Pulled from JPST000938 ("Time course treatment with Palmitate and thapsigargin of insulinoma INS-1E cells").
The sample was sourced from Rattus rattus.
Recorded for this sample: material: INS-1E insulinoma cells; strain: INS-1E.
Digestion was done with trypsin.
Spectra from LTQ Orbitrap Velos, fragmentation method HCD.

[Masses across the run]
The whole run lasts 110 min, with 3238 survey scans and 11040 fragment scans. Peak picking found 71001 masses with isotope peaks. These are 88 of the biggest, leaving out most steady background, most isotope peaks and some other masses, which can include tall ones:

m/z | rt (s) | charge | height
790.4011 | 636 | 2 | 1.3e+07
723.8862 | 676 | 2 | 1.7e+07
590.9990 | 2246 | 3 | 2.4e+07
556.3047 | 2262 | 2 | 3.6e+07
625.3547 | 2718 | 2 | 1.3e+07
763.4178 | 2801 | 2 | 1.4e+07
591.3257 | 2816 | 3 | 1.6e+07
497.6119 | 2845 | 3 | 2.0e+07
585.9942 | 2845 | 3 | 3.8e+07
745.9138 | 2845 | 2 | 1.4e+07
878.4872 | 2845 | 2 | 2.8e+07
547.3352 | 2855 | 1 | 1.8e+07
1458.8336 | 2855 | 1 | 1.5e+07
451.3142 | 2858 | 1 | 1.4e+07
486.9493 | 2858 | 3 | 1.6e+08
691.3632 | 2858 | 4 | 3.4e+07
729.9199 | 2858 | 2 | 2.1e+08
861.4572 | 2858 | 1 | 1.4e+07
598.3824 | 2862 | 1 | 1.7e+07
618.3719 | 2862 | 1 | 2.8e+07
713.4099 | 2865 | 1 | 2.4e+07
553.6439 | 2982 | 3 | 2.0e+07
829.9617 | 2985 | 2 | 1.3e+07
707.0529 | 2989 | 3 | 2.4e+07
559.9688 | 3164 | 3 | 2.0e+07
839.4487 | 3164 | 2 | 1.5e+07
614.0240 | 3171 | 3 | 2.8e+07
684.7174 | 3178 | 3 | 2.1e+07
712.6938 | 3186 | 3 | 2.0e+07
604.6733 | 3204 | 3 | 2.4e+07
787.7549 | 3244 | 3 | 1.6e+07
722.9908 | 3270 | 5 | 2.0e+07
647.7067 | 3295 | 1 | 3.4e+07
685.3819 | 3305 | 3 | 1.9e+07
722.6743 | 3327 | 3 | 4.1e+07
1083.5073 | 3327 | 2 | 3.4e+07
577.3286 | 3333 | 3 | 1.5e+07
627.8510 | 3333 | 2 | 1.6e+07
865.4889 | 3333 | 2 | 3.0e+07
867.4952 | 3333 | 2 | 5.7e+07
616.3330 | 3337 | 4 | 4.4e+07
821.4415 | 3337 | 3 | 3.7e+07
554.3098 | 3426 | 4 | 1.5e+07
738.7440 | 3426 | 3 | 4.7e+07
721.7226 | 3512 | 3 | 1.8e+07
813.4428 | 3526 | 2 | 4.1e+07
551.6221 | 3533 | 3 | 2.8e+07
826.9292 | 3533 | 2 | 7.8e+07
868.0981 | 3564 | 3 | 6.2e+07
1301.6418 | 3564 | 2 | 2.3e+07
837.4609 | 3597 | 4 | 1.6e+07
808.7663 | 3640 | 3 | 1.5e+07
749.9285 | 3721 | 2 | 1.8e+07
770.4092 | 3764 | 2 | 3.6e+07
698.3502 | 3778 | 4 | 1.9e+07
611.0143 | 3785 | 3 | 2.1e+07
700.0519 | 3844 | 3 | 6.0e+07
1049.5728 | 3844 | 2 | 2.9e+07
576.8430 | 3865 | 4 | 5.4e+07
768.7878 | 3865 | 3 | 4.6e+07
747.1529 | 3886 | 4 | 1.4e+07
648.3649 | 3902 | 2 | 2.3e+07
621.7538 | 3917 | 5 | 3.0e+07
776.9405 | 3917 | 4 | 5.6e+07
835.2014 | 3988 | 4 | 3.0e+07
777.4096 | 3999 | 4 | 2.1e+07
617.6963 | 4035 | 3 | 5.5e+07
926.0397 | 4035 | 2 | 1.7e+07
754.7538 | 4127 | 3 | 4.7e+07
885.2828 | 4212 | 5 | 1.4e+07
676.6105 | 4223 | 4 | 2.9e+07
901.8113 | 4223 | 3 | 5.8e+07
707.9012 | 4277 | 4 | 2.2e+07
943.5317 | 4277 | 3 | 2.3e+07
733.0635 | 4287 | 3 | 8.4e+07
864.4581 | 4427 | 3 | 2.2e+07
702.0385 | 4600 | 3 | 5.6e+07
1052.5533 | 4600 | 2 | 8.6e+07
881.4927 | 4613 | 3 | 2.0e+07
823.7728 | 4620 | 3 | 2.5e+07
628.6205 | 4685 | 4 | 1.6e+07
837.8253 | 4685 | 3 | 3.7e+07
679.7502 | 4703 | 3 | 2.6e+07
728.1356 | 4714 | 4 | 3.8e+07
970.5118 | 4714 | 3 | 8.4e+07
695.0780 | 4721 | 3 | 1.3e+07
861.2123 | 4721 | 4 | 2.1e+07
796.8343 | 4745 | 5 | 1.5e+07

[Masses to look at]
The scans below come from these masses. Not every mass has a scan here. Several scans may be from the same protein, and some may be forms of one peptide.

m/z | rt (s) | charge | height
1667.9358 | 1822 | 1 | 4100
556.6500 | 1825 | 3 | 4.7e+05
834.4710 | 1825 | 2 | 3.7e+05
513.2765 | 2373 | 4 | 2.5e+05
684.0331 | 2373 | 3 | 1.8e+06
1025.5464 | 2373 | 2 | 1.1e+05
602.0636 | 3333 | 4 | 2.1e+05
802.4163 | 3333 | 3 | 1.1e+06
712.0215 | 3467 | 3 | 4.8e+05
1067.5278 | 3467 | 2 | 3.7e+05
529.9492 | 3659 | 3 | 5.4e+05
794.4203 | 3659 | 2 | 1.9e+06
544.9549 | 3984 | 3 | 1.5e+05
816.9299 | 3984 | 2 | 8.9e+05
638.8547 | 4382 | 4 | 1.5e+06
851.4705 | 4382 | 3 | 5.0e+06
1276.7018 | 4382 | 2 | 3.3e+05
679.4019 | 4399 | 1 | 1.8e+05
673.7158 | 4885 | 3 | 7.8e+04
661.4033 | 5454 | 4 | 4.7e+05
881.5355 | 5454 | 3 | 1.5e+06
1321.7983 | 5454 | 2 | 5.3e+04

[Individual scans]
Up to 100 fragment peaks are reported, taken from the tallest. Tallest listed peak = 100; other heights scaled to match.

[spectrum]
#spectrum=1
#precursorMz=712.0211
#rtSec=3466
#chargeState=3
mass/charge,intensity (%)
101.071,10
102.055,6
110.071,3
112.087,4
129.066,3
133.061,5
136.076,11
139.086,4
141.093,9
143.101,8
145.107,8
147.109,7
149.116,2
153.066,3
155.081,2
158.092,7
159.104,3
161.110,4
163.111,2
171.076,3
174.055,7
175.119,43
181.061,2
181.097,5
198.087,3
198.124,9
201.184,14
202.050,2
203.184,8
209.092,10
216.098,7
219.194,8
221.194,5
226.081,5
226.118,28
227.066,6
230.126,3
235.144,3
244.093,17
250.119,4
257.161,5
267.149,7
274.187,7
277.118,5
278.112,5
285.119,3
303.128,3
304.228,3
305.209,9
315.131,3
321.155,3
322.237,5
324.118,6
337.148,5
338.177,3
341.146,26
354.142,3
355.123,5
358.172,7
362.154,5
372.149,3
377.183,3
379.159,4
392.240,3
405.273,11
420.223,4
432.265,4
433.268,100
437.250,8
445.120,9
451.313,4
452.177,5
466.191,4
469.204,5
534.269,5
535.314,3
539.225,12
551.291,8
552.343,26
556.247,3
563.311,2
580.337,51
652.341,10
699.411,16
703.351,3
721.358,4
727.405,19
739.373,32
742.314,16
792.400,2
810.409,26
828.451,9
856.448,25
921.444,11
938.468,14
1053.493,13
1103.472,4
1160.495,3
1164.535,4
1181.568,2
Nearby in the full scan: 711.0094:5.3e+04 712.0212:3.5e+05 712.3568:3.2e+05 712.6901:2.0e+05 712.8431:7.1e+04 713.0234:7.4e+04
Ions assigned:
y1: 175.119
y2: 274.187
y3: 437.250
y4: 551.291
y5: 652.341
y6: 739.373
y7: 810.409
y8: 938.468
y9: 1053.493
b1: 433.268
b2: 580.337
b3: 727.405
b4: 856.448
y1-17: 158.092
y2-17: 257.161
y3-17: 420.223
y4-17: 534.269
y6-18: 721.358
y7-18: 792.400
y8-17: 921.444
y10-17: 1164.535
b2-17: 563.311
a1: 405.273
a2: 552.343
a3: 699.411
a4: 828.451
internal-TN-18: 198.087
internal-PQ-28: 198.124
internal-TN: 216.098
internal-PQ: 226.118
internal-QD: 244.093
internal-NY-28: 250.119
internal-FE: 277.118
internal-NY: 278.112
internal-STN-18: 285.119
internal-STN: 303.128
internal-DQA: 315.131
internal-PQD: 341.146
internal-QDQ: 372.149
internal-NYV: 377.183
internal-TNY: 379.159
internal-STNY: 466.191
internal-PQDQ: 469.204
imm. Q: 101.071
imm. E: 102.055
imm. R-17: 112.087
imm. Y: 136.076
intact tag: 305.209
Peptide: [iTRAQ8plex]-QFFEPQDQASTNYVR (0.99)

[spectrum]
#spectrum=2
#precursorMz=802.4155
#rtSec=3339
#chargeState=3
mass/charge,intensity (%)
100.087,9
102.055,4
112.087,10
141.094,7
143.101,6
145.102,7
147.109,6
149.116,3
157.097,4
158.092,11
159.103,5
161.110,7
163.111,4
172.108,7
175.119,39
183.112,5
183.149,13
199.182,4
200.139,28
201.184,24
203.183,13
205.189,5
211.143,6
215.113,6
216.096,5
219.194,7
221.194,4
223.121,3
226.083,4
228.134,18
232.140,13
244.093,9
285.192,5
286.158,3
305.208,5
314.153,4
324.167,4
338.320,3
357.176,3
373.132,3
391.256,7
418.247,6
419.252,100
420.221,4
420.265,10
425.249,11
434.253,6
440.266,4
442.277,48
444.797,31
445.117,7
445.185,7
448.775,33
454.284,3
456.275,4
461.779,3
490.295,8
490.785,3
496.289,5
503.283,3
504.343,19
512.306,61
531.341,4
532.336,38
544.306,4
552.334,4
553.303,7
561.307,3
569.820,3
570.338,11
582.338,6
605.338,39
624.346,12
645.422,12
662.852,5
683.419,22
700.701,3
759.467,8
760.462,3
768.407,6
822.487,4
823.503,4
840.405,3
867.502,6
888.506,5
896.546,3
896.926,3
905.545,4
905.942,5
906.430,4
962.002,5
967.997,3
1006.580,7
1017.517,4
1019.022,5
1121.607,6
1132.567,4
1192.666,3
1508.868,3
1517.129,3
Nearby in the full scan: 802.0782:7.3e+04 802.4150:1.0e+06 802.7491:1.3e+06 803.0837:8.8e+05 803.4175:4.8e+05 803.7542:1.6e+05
Ions assigned:
y1: 175.119
y2: 232.140
y4: 442.277
y5: 570.338
y6: 683.419
y7^2+: 420.265
y9^2+: 544.306
b1: 419.252
b2: 532.336
b3: 645.422
b4: 759.467
b5: 888.506
b7: 1132.567
y1-17: 158.092
y2-17: 215.113
y4-17: 425.249
y5-17: 553.303
y7-17: 822.487
y9-64^2+: 512.306
a1: 391.256
a2: 504.343
internal-INE: 357.176
internal-NEE: 373.132
imm. E: 102.055
imm. R-17: 112.087
intact tag: 305.208
b4 isotope: 760.462
Peptide: [iTRAQ8plex]-NIINEEDADTM[Oxidation]RLQPIGR (0.99)

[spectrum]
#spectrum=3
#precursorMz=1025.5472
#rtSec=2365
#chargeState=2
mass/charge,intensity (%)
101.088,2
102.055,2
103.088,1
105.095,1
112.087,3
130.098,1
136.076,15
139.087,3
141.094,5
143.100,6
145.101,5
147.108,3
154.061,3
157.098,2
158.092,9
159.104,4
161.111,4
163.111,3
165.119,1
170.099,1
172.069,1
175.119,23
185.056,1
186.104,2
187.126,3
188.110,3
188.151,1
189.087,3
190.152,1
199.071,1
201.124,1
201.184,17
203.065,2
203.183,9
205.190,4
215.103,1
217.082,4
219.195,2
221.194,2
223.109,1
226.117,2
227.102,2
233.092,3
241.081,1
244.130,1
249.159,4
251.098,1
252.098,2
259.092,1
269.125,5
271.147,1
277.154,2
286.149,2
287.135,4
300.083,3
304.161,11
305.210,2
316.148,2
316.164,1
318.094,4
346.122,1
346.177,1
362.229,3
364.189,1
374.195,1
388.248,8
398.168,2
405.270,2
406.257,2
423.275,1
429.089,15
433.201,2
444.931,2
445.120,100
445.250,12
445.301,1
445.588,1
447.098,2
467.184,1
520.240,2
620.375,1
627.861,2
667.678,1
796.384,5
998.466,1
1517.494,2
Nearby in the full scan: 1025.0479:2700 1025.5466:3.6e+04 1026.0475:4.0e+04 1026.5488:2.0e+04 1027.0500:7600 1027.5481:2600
Ions assigned:
y1: 175.119
y2: 304.161
y3: 433.201
y4: 520.240
y6: 796.384
y8: 998.466
b1: 406.257
b6^2+: 627.861
y1-17: 158.092
y2-18: 286.149
y2-17: 287.135
internal-DSD-18: 300.083
internal-SDL: 316.148
internal-DSD: 318.094
internal-SEE: 346.122
internal-LYS-18: 346.177
internal-LYS: 364.189
imm. E: 102.055
imm. R-17: 112.087
imm. Y: 136.076
intact tag: 305.210
Peptide: [iTRAQ8plex]-TK[iTRAQ8plex]VDSDLYSEER (0.99)

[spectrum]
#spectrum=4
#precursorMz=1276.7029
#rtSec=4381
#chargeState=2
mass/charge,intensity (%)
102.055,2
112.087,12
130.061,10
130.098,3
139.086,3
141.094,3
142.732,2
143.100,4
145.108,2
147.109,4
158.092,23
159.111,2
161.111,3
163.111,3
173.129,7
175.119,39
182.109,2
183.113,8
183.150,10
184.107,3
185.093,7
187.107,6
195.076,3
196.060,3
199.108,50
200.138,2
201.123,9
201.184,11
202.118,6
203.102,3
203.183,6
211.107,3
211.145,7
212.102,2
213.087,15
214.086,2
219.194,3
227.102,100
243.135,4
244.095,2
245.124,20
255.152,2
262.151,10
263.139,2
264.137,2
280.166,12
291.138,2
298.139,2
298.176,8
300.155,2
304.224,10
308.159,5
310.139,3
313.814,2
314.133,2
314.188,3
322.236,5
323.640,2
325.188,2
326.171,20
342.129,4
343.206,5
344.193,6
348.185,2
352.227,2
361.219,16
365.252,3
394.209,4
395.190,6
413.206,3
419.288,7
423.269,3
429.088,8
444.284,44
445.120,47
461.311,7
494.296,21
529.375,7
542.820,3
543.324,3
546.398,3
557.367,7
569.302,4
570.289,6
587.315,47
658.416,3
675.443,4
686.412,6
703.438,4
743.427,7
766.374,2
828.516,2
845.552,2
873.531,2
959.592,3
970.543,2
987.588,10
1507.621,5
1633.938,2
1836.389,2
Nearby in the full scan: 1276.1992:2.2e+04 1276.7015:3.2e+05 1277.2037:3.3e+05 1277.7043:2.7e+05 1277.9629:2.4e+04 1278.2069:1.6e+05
Ions assigned:
y1: 175.119
y2: 262.151
y3: 361.219
y5: 587.315
b1: 461.311
b3: 703.438
b6: 987.588
y1-17: 158.092
y2-17: 245.124
y3-18: 343.206
y3-17: 344.193
y5-18: 569.302
y5-17: 570.289
b2-17: 557.367
b3-17: 686.412
a2: 546.398
a3: 675.443
a6: 959.592
internal-PLS-18: 280.166
internal-PLS: 298.176
internal-LEG: 300.155
internal-PDP: 310.139
internal-LNP: 325.188
internal-LPD: 326.171
internal-DPE: 342.129
internal-PEVS: 413.206
imm. E: 102.055
imm. R-17: 112.087
Peptide: [iTRAQ8plex]-RLEGLNPLSLENLPDPEVSR (0.90)

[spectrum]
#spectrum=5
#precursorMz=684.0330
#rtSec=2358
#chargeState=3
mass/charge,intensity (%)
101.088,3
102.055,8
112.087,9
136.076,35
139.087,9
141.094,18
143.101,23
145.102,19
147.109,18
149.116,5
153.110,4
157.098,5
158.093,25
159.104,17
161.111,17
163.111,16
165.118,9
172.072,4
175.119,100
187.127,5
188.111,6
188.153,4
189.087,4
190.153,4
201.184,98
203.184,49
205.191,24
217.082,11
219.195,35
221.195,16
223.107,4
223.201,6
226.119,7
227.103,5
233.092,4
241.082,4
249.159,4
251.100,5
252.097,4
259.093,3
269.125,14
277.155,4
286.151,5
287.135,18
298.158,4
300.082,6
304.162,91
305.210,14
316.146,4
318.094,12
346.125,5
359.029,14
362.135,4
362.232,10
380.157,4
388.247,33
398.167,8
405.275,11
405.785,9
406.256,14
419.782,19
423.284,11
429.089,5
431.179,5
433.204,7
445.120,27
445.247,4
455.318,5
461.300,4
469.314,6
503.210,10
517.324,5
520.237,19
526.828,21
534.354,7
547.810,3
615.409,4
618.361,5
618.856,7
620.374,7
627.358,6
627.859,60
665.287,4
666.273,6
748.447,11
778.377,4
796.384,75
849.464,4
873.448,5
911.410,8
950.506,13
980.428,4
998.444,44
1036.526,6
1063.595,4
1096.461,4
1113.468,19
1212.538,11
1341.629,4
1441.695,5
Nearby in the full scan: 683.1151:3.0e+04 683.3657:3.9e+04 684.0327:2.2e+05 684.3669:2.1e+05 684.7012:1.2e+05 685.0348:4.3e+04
The same neutral mass as scan 3, in a different charge state and at about the same time. Shared peaks include that scan's b1, b6^2+, y1, y2, y3, y4, y6 and y8.
Ions assigned:
y1: 175.119
y2: 304.162
y3: 433.204
y4: 520.237
y6: 796.384
y7: 911.410
y8: 998.444
y9: 1113.468
y10: 1212.538
b1: 406.256
b2^2+: 419.782
b3^2+: 469.314
b4^2+: 526.828
b6^2+: 627.859
y1-17: 158.093
y2-18: 286.151
y2-17: 287.135
y4-17: 503.210
y5-18: 665.287
y5-17: 666.273
y6-18: 778.377
y8-18: 980.428
b6-18^2+: 618.856
internal-SE-28: 189.087
internal-SE: 217.082
internal-YS-28: 223.107
internal-YS-18: 233.092
internal-EE-18: 241.082
internal-LY-28: 249.159
internal-YS: 251.100
internal-EE: 259.093
internal-LY: 277.155
internal-DSD-18: 300.082
internal-SDL: 316.146
internal-DSD: 318.094
internal-SEE: 346.125
internal-DSDL: 431.179
imm. E: 102.055
imm. R-17: 112.087
imm. Y: 136.076
intact tag: 305.210
Peptide: [iTRAQ8plex]-TK[iTRAQ8plex]VDSDLYSEER (0.99)

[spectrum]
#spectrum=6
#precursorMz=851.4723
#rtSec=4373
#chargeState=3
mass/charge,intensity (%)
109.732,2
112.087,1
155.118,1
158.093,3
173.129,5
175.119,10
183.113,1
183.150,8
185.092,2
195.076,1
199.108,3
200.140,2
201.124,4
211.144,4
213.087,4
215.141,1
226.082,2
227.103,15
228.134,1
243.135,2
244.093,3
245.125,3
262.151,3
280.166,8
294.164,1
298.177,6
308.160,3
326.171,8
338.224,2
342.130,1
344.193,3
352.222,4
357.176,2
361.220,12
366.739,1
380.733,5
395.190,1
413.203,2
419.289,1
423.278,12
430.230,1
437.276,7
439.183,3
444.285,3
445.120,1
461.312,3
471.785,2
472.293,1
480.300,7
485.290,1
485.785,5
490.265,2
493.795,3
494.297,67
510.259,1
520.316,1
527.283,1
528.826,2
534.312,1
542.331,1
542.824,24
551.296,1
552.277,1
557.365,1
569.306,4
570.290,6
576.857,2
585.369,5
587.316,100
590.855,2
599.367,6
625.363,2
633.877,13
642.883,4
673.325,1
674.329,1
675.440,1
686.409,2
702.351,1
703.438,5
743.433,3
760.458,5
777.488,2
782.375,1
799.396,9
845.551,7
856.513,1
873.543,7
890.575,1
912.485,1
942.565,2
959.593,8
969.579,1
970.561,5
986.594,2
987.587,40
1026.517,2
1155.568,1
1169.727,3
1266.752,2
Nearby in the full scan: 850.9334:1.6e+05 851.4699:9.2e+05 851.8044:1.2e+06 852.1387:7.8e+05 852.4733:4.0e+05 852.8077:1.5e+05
Same neutral mass as scan 4, in a different charge state and at about the same time. The peaks in common include scan 4's b1, b3, b6, y1, y2, y3 and y5.
Ions assigned:
y1: 175.119
y2: 262.151
y3: 361.220
y4: 490.265
y5: 587.316
y5^2+: 294.164
y6: 702.351
y7: 799.396
y8: 912.485
y9: 1026.517
y10: 1155.568
b1: 461.312
b3: 703.438
b3^2+: 352.222
b4: 760.458
b4^2+: 380.733
b5: 873.543
b5^2+: 437.276
b6: 987.587
b6^2+: 494.297
b7^2+: 542.824
b8^2+: 599.367
b9^2+: 642.883
y1-17: 158.093
y2-17: 245.125
y3-17: 344.193
y5-18: 569.306
y5-17: 570.290
y7-17: 782.375
b2-17: 557.365
b3-17: 686.409
b4-17: 743.433
b5-17: 856.513
b6-18: 969.579
b6-17: 970.561
b6-18^2+: 485.290
b6-17^2+: 485.785
b7-17^2+: 534.312
b8-17^2+: 590.855
b9-18: 1266.752
b9-18^2+: 633.877
a3: 675.440
a5: 845.551
a6: 959.593
internal-LS-28: 173.129
internal-LS-18: 183.113
internal-PL-28: 183.150
internal-PD-28: 185.092
internal-PE-28: 199.108
internal-LN-28: 200.140
internal-LS: 201.124
internal-PL: 211.144
internal-PD: 213.087
internal-LE-28: 215.141
internal-EN-18: 226.082
internal-PE: 227.103
internal-LN: 228.134
internal-LE: 243.135
internal-EN: 244.093
internal-PLS-18: 280.166
internal-PLS: 298.177
internal-LPD: 326.171
internal-DPE: 342.130
internal-LEN: 357.176
internal-PEVS: 413.203
internal-PDPE: 439.183
imm. R-17: 112.087
Peptide: [iTRAQ8plex]-RLEGLNPLSLENLPDPEVSR (0.99)

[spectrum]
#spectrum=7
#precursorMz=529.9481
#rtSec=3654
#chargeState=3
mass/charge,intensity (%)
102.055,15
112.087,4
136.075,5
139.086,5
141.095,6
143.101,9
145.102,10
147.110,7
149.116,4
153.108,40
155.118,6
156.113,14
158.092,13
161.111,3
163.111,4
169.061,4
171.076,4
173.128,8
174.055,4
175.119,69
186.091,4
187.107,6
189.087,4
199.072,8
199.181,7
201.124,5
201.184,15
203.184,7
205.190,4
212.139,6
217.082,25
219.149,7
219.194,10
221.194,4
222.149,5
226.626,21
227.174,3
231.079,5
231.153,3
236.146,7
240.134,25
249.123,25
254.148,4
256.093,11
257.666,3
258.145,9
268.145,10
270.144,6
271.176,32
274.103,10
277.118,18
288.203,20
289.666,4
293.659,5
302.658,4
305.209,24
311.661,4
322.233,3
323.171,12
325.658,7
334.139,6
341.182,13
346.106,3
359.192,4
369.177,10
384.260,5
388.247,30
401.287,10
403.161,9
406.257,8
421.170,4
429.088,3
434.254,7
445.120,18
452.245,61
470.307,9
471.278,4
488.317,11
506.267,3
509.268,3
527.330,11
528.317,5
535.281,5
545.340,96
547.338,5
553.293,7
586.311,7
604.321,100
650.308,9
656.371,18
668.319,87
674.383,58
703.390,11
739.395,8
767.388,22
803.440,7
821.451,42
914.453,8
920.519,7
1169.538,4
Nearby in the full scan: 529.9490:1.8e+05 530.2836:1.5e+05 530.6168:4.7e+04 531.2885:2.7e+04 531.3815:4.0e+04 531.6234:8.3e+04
Ions assigned:
y1: 175.119
y2: 288.203
y3: 401.287
y4: 488.317
y5: 545.340
y6: 674.383
y7: 821.451
y8: 920.519
b1: 452.245
b2: 553.293
b3: 668.319
b4: 767.388
b5: 914.453
y1-17: 158.092
y2-17: 271.176
y3-17: 384.260
y4-18: 470.307
y5-18: 527.330
y5-17: 528.317
y6-18: 656.371
y7-18: 803.440
y9-18^2+: 509.268
b2-18: 535.281
b3-64: 604.321
b3-18: 650.308
b4-64: 703.390
b8-18: 1169.538
a4: 739.395
internal-SI-28: 173.128
internal-TD-28: 189.087
internal-TD-18: 199.072
internal-II-28: 199.181
internal-SI: 201.124
internal-TD: 217.082
internal-II: 227.174
internal-GSI-18: 240.134
internal-FE-28: 249.123
internal-EGS-18: 256.093
internal-GSI: 258.145
internal-EGS: 274.103
internal-FE: 277.118
internal-FEG: 334.139
internal-FEGS: 421.170
imm. E: 102.055
imm. R-17: 112.087
intact tag: 305.209
Peptide: [iTRAQ8plex]-M[Oxidation]TDVFEGSIIR (0.99)

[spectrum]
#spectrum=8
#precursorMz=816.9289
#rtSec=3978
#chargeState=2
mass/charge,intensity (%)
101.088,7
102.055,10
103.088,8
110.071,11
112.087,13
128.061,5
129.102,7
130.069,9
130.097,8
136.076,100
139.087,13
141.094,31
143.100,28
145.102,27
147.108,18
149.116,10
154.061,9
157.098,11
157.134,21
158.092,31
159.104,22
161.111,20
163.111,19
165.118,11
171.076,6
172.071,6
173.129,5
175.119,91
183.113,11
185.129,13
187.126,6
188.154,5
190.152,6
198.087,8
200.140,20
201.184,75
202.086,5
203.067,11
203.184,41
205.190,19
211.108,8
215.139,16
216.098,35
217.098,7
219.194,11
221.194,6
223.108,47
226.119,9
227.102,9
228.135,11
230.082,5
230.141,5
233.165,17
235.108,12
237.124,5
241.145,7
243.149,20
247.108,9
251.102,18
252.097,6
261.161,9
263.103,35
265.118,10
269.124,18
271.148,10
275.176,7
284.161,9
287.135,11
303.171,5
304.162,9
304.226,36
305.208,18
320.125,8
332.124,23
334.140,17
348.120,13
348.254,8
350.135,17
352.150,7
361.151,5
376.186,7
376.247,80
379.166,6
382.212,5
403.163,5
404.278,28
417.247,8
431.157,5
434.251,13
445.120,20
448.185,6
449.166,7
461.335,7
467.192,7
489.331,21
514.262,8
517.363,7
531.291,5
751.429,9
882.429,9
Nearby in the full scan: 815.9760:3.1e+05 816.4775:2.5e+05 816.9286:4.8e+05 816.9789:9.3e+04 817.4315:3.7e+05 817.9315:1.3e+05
Ions assigned:
y1: 175.119
y2: 304.162
y3: 417.247
y4: 531.291
y7: 882.429
b1: 376.247
b2: 489.331
b4: 751.429
y1-17: 158.092
y2-17: 287.135
y4-17: 514.262
a1: 348.254
a2: 461.335
internal-FDS-18: 332.124
internal-SYT-18: 334.140
internal-FDS: 350.135
internal-SYT: 352.150
internal-YTN-18: 361.151
internal-LFD: 376.186
internal-YTN: 379.166
imm. E: 102.055
imm. R-17: 112.087
imm. Y: 136.076
intact tag: 305.208
Peptide: [iTRAQ8plex]-ALFDSYTNLER (0.99)

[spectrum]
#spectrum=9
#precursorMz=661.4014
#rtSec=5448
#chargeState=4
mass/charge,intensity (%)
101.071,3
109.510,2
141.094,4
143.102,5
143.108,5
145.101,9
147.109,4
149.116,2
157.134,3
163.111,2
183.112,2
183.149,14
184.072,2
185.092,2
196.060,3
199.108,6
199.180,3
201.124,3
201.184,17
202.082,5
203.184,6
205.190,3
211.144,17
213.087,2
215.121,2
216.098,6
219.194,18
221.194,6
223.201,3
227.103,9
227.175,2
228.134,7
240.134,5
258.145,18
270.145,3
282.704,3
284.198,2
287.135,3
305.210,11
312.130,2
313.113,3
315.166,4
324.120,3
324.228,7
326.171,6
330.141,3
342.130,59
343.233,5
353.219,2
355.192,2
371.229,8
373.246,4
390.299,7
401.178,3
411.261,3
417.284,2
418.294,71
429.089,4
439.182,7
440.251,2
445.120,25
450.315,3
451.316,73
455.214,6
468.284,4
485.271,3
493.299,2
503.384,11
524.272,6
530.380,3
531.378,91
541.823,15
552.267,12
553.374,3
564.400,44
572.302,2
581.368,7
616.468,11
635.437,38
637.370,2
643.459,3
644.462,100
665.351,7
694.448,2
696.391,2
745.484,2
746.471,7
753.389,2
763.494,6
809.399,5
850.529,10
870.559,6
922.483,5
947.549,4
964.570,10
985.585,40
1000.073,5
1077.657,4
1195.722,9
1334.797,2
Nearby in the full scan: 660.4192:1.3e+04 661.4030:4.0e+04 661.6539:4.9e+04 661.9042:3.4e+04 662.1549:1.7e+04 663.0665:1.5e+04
Ions assigned:
y1: 451.316
y2: 564.400
y2^2+: 282.704
y3: 635.437
y4: 763.494
y5: 850.529
y6: 964.570
y7: 1077.657
y10: 1334.797
y16^2+: 1000.073
b1: 418.294
b2: 531.378
b3: 644.462
b5: 870.559
b6: 985.585
b8: 1195.722
y4-18: 745.484
y4-17: 746.471
y6-17: 947.549
a1: 390.299
a2: 503.384
a3: 616.468
internal-IS-18: 183.112
internal-LP-28: 183.149
internal-NS-18: 184.072
internal-DP-28: 185.092
internal-PE-28: 199.108
internal-LL-28: 199.180
internal-IS: 201.124
internal-NS: 202.082
internal-LP: 211.144
internal-DP: 213.087
internal-SQ: 216.098
internal-PE: 227.103
internal-LL: 227.175
internal-LN: 228.134
internal-ISG-18: 240.134
internal-ISG: 258.145
internal-GLL: 284.198
internal-SQA: 287.135
internal-NSQ-18: 312.130
internal-LNS: 315.166
internal-PED-18: 324.120
internal-LLP: 324.228
internal-DPL: 326.171
internal-NSQ: 330.141
internal-PED: 342.130
internal-LISG: 371.229
internal-NSQA: 401.178
internal-PLIS: 411.261
internal-PEDP: 439.182
internal-LPED: 455.214
internal-PLISG: 468.284
internal-PEDPL: 552.267
internal-PLISGL: 581.368
internal-PEDPLI: 665.351
imm. Q: 101.071
intact tag: 305.210
Peptide: [iTRAQ8plex]-LLLPEDPLISGLLNSQALK[iTRAQ8plex] (0.99)

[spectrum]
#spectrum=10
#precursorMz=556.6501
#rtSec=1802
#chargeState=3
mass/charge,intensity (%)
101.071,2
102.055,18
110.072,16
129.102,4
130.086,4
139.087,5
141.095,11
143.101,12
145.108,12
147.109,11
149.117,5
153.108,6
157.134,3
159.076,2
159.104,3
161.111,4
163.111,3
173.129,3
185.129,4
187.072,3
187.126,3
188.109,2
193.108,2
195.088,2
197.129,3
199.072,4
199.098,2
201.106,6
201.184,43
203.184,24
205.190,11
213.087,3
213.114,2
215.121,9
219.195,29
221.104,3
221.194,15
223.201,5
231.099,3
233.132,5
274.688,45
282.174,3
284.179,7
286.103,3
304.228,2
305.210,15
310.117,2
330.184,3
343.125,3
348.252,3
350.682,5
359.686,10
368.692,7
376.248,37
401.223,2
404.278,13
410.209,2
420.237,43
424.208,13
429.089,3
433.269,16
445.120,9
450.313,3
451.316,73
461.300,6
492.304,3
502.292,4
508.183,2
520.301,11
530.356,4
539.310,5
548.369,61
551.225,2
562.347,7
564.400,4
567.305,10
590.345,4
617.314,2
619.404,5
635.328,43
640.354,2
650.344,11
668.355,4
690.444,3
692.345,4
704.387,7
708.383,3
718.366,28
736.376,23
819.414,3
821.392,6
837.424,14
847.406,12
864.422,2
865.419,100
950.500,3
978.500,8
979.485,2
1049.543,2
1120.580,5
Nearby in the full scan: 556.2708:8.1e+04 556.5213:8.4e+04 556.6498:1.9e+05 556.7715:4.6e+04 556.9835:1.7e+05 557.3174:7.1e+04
Ions assigned:
y1: 451.316
y2: 548.369
y2^2+: 274.688
y3: 619.404
y4: 690.444
b1: 376.248
b2: 433.269
b3: 520.301
b4: 635.328
b5: 736.376
b6: 865.419
b7: 978.500
b8: 1049.543
b9: 1120.580
y2-18: 530.356
b3-18: 502.292
b4-18: 617.314
b5-18: 718.366
b6-18: 847.406
a1: 348.252
a3: 492.304
a5: 708.383
a6: 837.424
a7: 950.500
internal-LA-28: 157.134
internal-LA: 185.129
internal-TE-18: 213.087
internal-TE: 231.099
imm. E: 102.055
intact tag: 305.210
Peptide: [iTRAQ8plex]-AGSDTELAAPK[iTRAQ8plex] (0.99)

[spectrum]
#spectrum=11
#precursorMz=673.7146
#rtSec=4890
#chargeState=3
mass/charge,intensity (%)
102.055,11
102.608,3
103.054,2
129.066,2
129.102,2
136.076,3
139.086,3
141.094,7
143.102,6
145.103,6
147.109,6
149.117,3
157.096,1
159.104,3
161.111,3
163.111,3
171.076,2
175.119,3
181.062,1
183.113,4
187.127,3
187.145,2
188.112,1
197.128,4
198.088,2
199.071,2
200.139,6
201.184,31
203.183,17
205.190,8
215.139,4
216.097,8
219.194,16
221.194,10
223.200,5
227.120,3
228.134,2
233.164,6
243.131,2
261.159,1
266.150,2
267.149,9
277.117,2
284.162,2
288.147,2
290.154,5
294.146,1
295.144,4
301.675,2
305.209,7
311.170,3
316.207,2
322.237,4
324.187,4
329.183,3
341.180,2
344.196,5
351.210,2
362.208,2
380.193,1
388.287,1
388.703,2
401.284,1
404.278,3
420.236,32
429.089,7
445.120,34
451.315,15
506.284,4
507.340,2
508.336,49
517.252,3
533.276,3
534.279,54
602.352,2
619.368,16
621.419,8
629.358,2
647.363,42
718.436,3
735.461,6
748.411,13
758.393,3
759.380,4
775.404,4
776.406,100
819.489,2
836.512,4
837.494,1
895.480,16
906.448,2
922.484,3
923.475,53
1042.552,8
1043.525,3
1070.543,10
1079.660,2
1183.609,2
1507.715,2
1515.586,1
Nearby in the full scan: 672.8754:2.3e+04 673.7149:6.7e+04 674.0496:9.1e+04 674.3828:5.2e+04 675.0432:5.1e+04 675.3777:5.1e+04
Ions assigned:
y1: 451.315
y2: 508.336
y3: 621.419
y4: 735.461
y5: 836.512
b1: 420.236
b2: 534.279
b3: 647.363
b4: 776.406
b5: 923.475
b6: 1070.543
b7: 1183.609
y4-17: 718.436
y5-17: 819.489
b2-17: 517.252
b3-18: 629.358
b4-18: 758.393
b4-17: 759.380
b5-17: 906.448
a2: 506.284
a3: 619.368
a4: 748.411
a5: 895.480
a6: 1042.552
internal-LT-28: 187.145
internal-LT-18: 197.128
internal-TN-18: 198.088
internal-NL-28: 200.139
internal-LT: 215.139
internal-TN: 216.097
internal-NL: 228.134
internal-FL-28: 233.164
internal-LE: 243.131
internal-FL: 261.159
internal-FF-28: 267.149
internal-EF: 277.117
internal-FF: 295.144
internal-LTN-18: 311.170
internal-LTN: 329.183
internal-FLT-18: 344.196
internal-FLT: 362.208
imm. E: 102.055
intact tag: 305.209
Peptide: [iTRAQ8plex]-DNLEFFLTNLGK[iTRAQ8plex] (0.99)

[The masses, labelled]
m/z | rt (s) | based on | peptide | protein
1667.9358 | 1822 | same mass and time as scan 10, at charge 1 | [iTRAQ8plex]-AGSDTELAAPK[iTRAQ8plex] | Fasn
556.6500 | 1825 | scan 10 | [iTRAQ8plex]-AGSDTELAAPK[iTRAQ8plex] | Fasn
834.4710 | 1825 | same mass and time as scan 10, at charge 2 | [iTRAQ8plex]-AGSDTELAAPK[iTRAQ8plex] | Fasn
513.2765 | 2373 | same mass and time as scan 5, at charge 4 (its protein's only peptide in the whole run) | [iTRAQ8plex]-TK[iTRAQ8plex]VDSDLYSEER | Ifi47 (rests on one peptide)
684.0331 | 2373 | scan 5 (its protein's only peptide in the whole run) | [iTRAQ8plex]-TK[iTRAQ8plex]VDSDLYSEER | Ifi47 (rests on one peptide)
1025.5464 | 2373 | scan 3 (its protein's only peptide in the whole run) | [iTRAQ8plex]-TK[iTRAQ8plex]VDSDLYSEER | Ifi47 (rests on one peptide)
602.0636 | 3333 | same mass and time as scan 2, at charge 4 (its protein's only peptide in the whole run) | [iTRAQ8plex]-NIINEEDADTM[Oxidation]RLQPIGR | Rsf1 (rests on one peptide)
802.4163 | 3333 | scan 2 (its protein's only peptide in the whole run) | [iTRAQ8plex]-NIINEEDADTM[Oxidation]RLQPIGR | Rsf1 (rests on one peptide)
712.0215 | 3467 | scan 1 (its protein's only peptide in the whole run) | [iTRAQ8plex]-QFFEPQDQASTNYVR | Fam111a (rests on one peptide)
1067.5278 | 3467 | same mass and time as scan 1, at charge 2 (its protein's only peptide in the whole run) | [iTRAQ8plex]-QFFEPQDQASTNYVR | Fam111a (rests on one peptide)
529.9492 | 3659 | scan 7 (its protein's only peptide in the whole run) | [iTRAQ8plex]-M[Oxidation]TDVFEGSIIR | Mtrex (rests on one peptide)
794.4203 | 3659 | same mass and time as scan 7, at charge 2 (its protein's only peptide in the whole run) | [iTRAQ8plex]-M[Oxidation]TDVFEGSIIR | Mtrex (rests on one peptide)
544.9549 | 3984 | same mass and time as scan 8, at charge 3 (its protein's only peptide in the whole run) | [iTRAQ8plex]-ALFDSYTNLER | Abi2 (rests on one peptide)
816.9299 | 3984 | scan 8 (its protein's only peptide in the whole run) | [iTRAQ8plex]-ALFDSYTNLER | Abi2 (rests on one peptide)
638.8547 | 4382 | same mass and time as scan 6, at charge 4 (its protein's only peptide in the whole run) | [iTRAQ8plex]-RLEGLNPLSLENLPDPEVSR | Ccdc86 (rests on one peptide)
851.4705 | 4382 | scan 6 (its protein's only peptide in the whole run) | [iTRAQ8plex]-RLEGLNPLSLENLPDPEVSR | Ccdc86 (rests on one peptide)
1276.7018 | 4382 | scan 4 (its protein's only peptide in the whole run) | [iTRAQ8plex]-RLEGLNPLSLENLPDPEVSR | Ccdc86 (rests on one peptide)
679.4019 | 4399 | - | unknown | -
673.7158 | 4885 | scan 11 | [iTRAQ8plex]-DNLEFFLTNLGK[iTRAQ8plex] | Fasn
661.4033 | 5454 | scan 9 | [iTRAQ8plex]-LLLPEDPLISGLLNSQALK[iTRAQ8plex] | Fasn
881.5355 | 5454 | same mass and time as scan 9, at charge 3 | [iTRAQ8plex]-LLLPEDPLISGLLNSQALK[iTRAQ8plex] | Fasn
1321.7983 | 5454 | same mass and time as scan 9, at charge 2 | [iTRAQ8plex]-LLLPEDPLISGLLNSQALK[iTRAQ8plex] | Fasn

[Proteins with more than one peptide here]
- Scans 9, 10 and 11: 3 peptides of Fatty acid synthase (Fasn, P12785, Rattus norvegicus). These scans cover residues 791-802, 1202-1220 and 2189-2199 of its 2505 residues.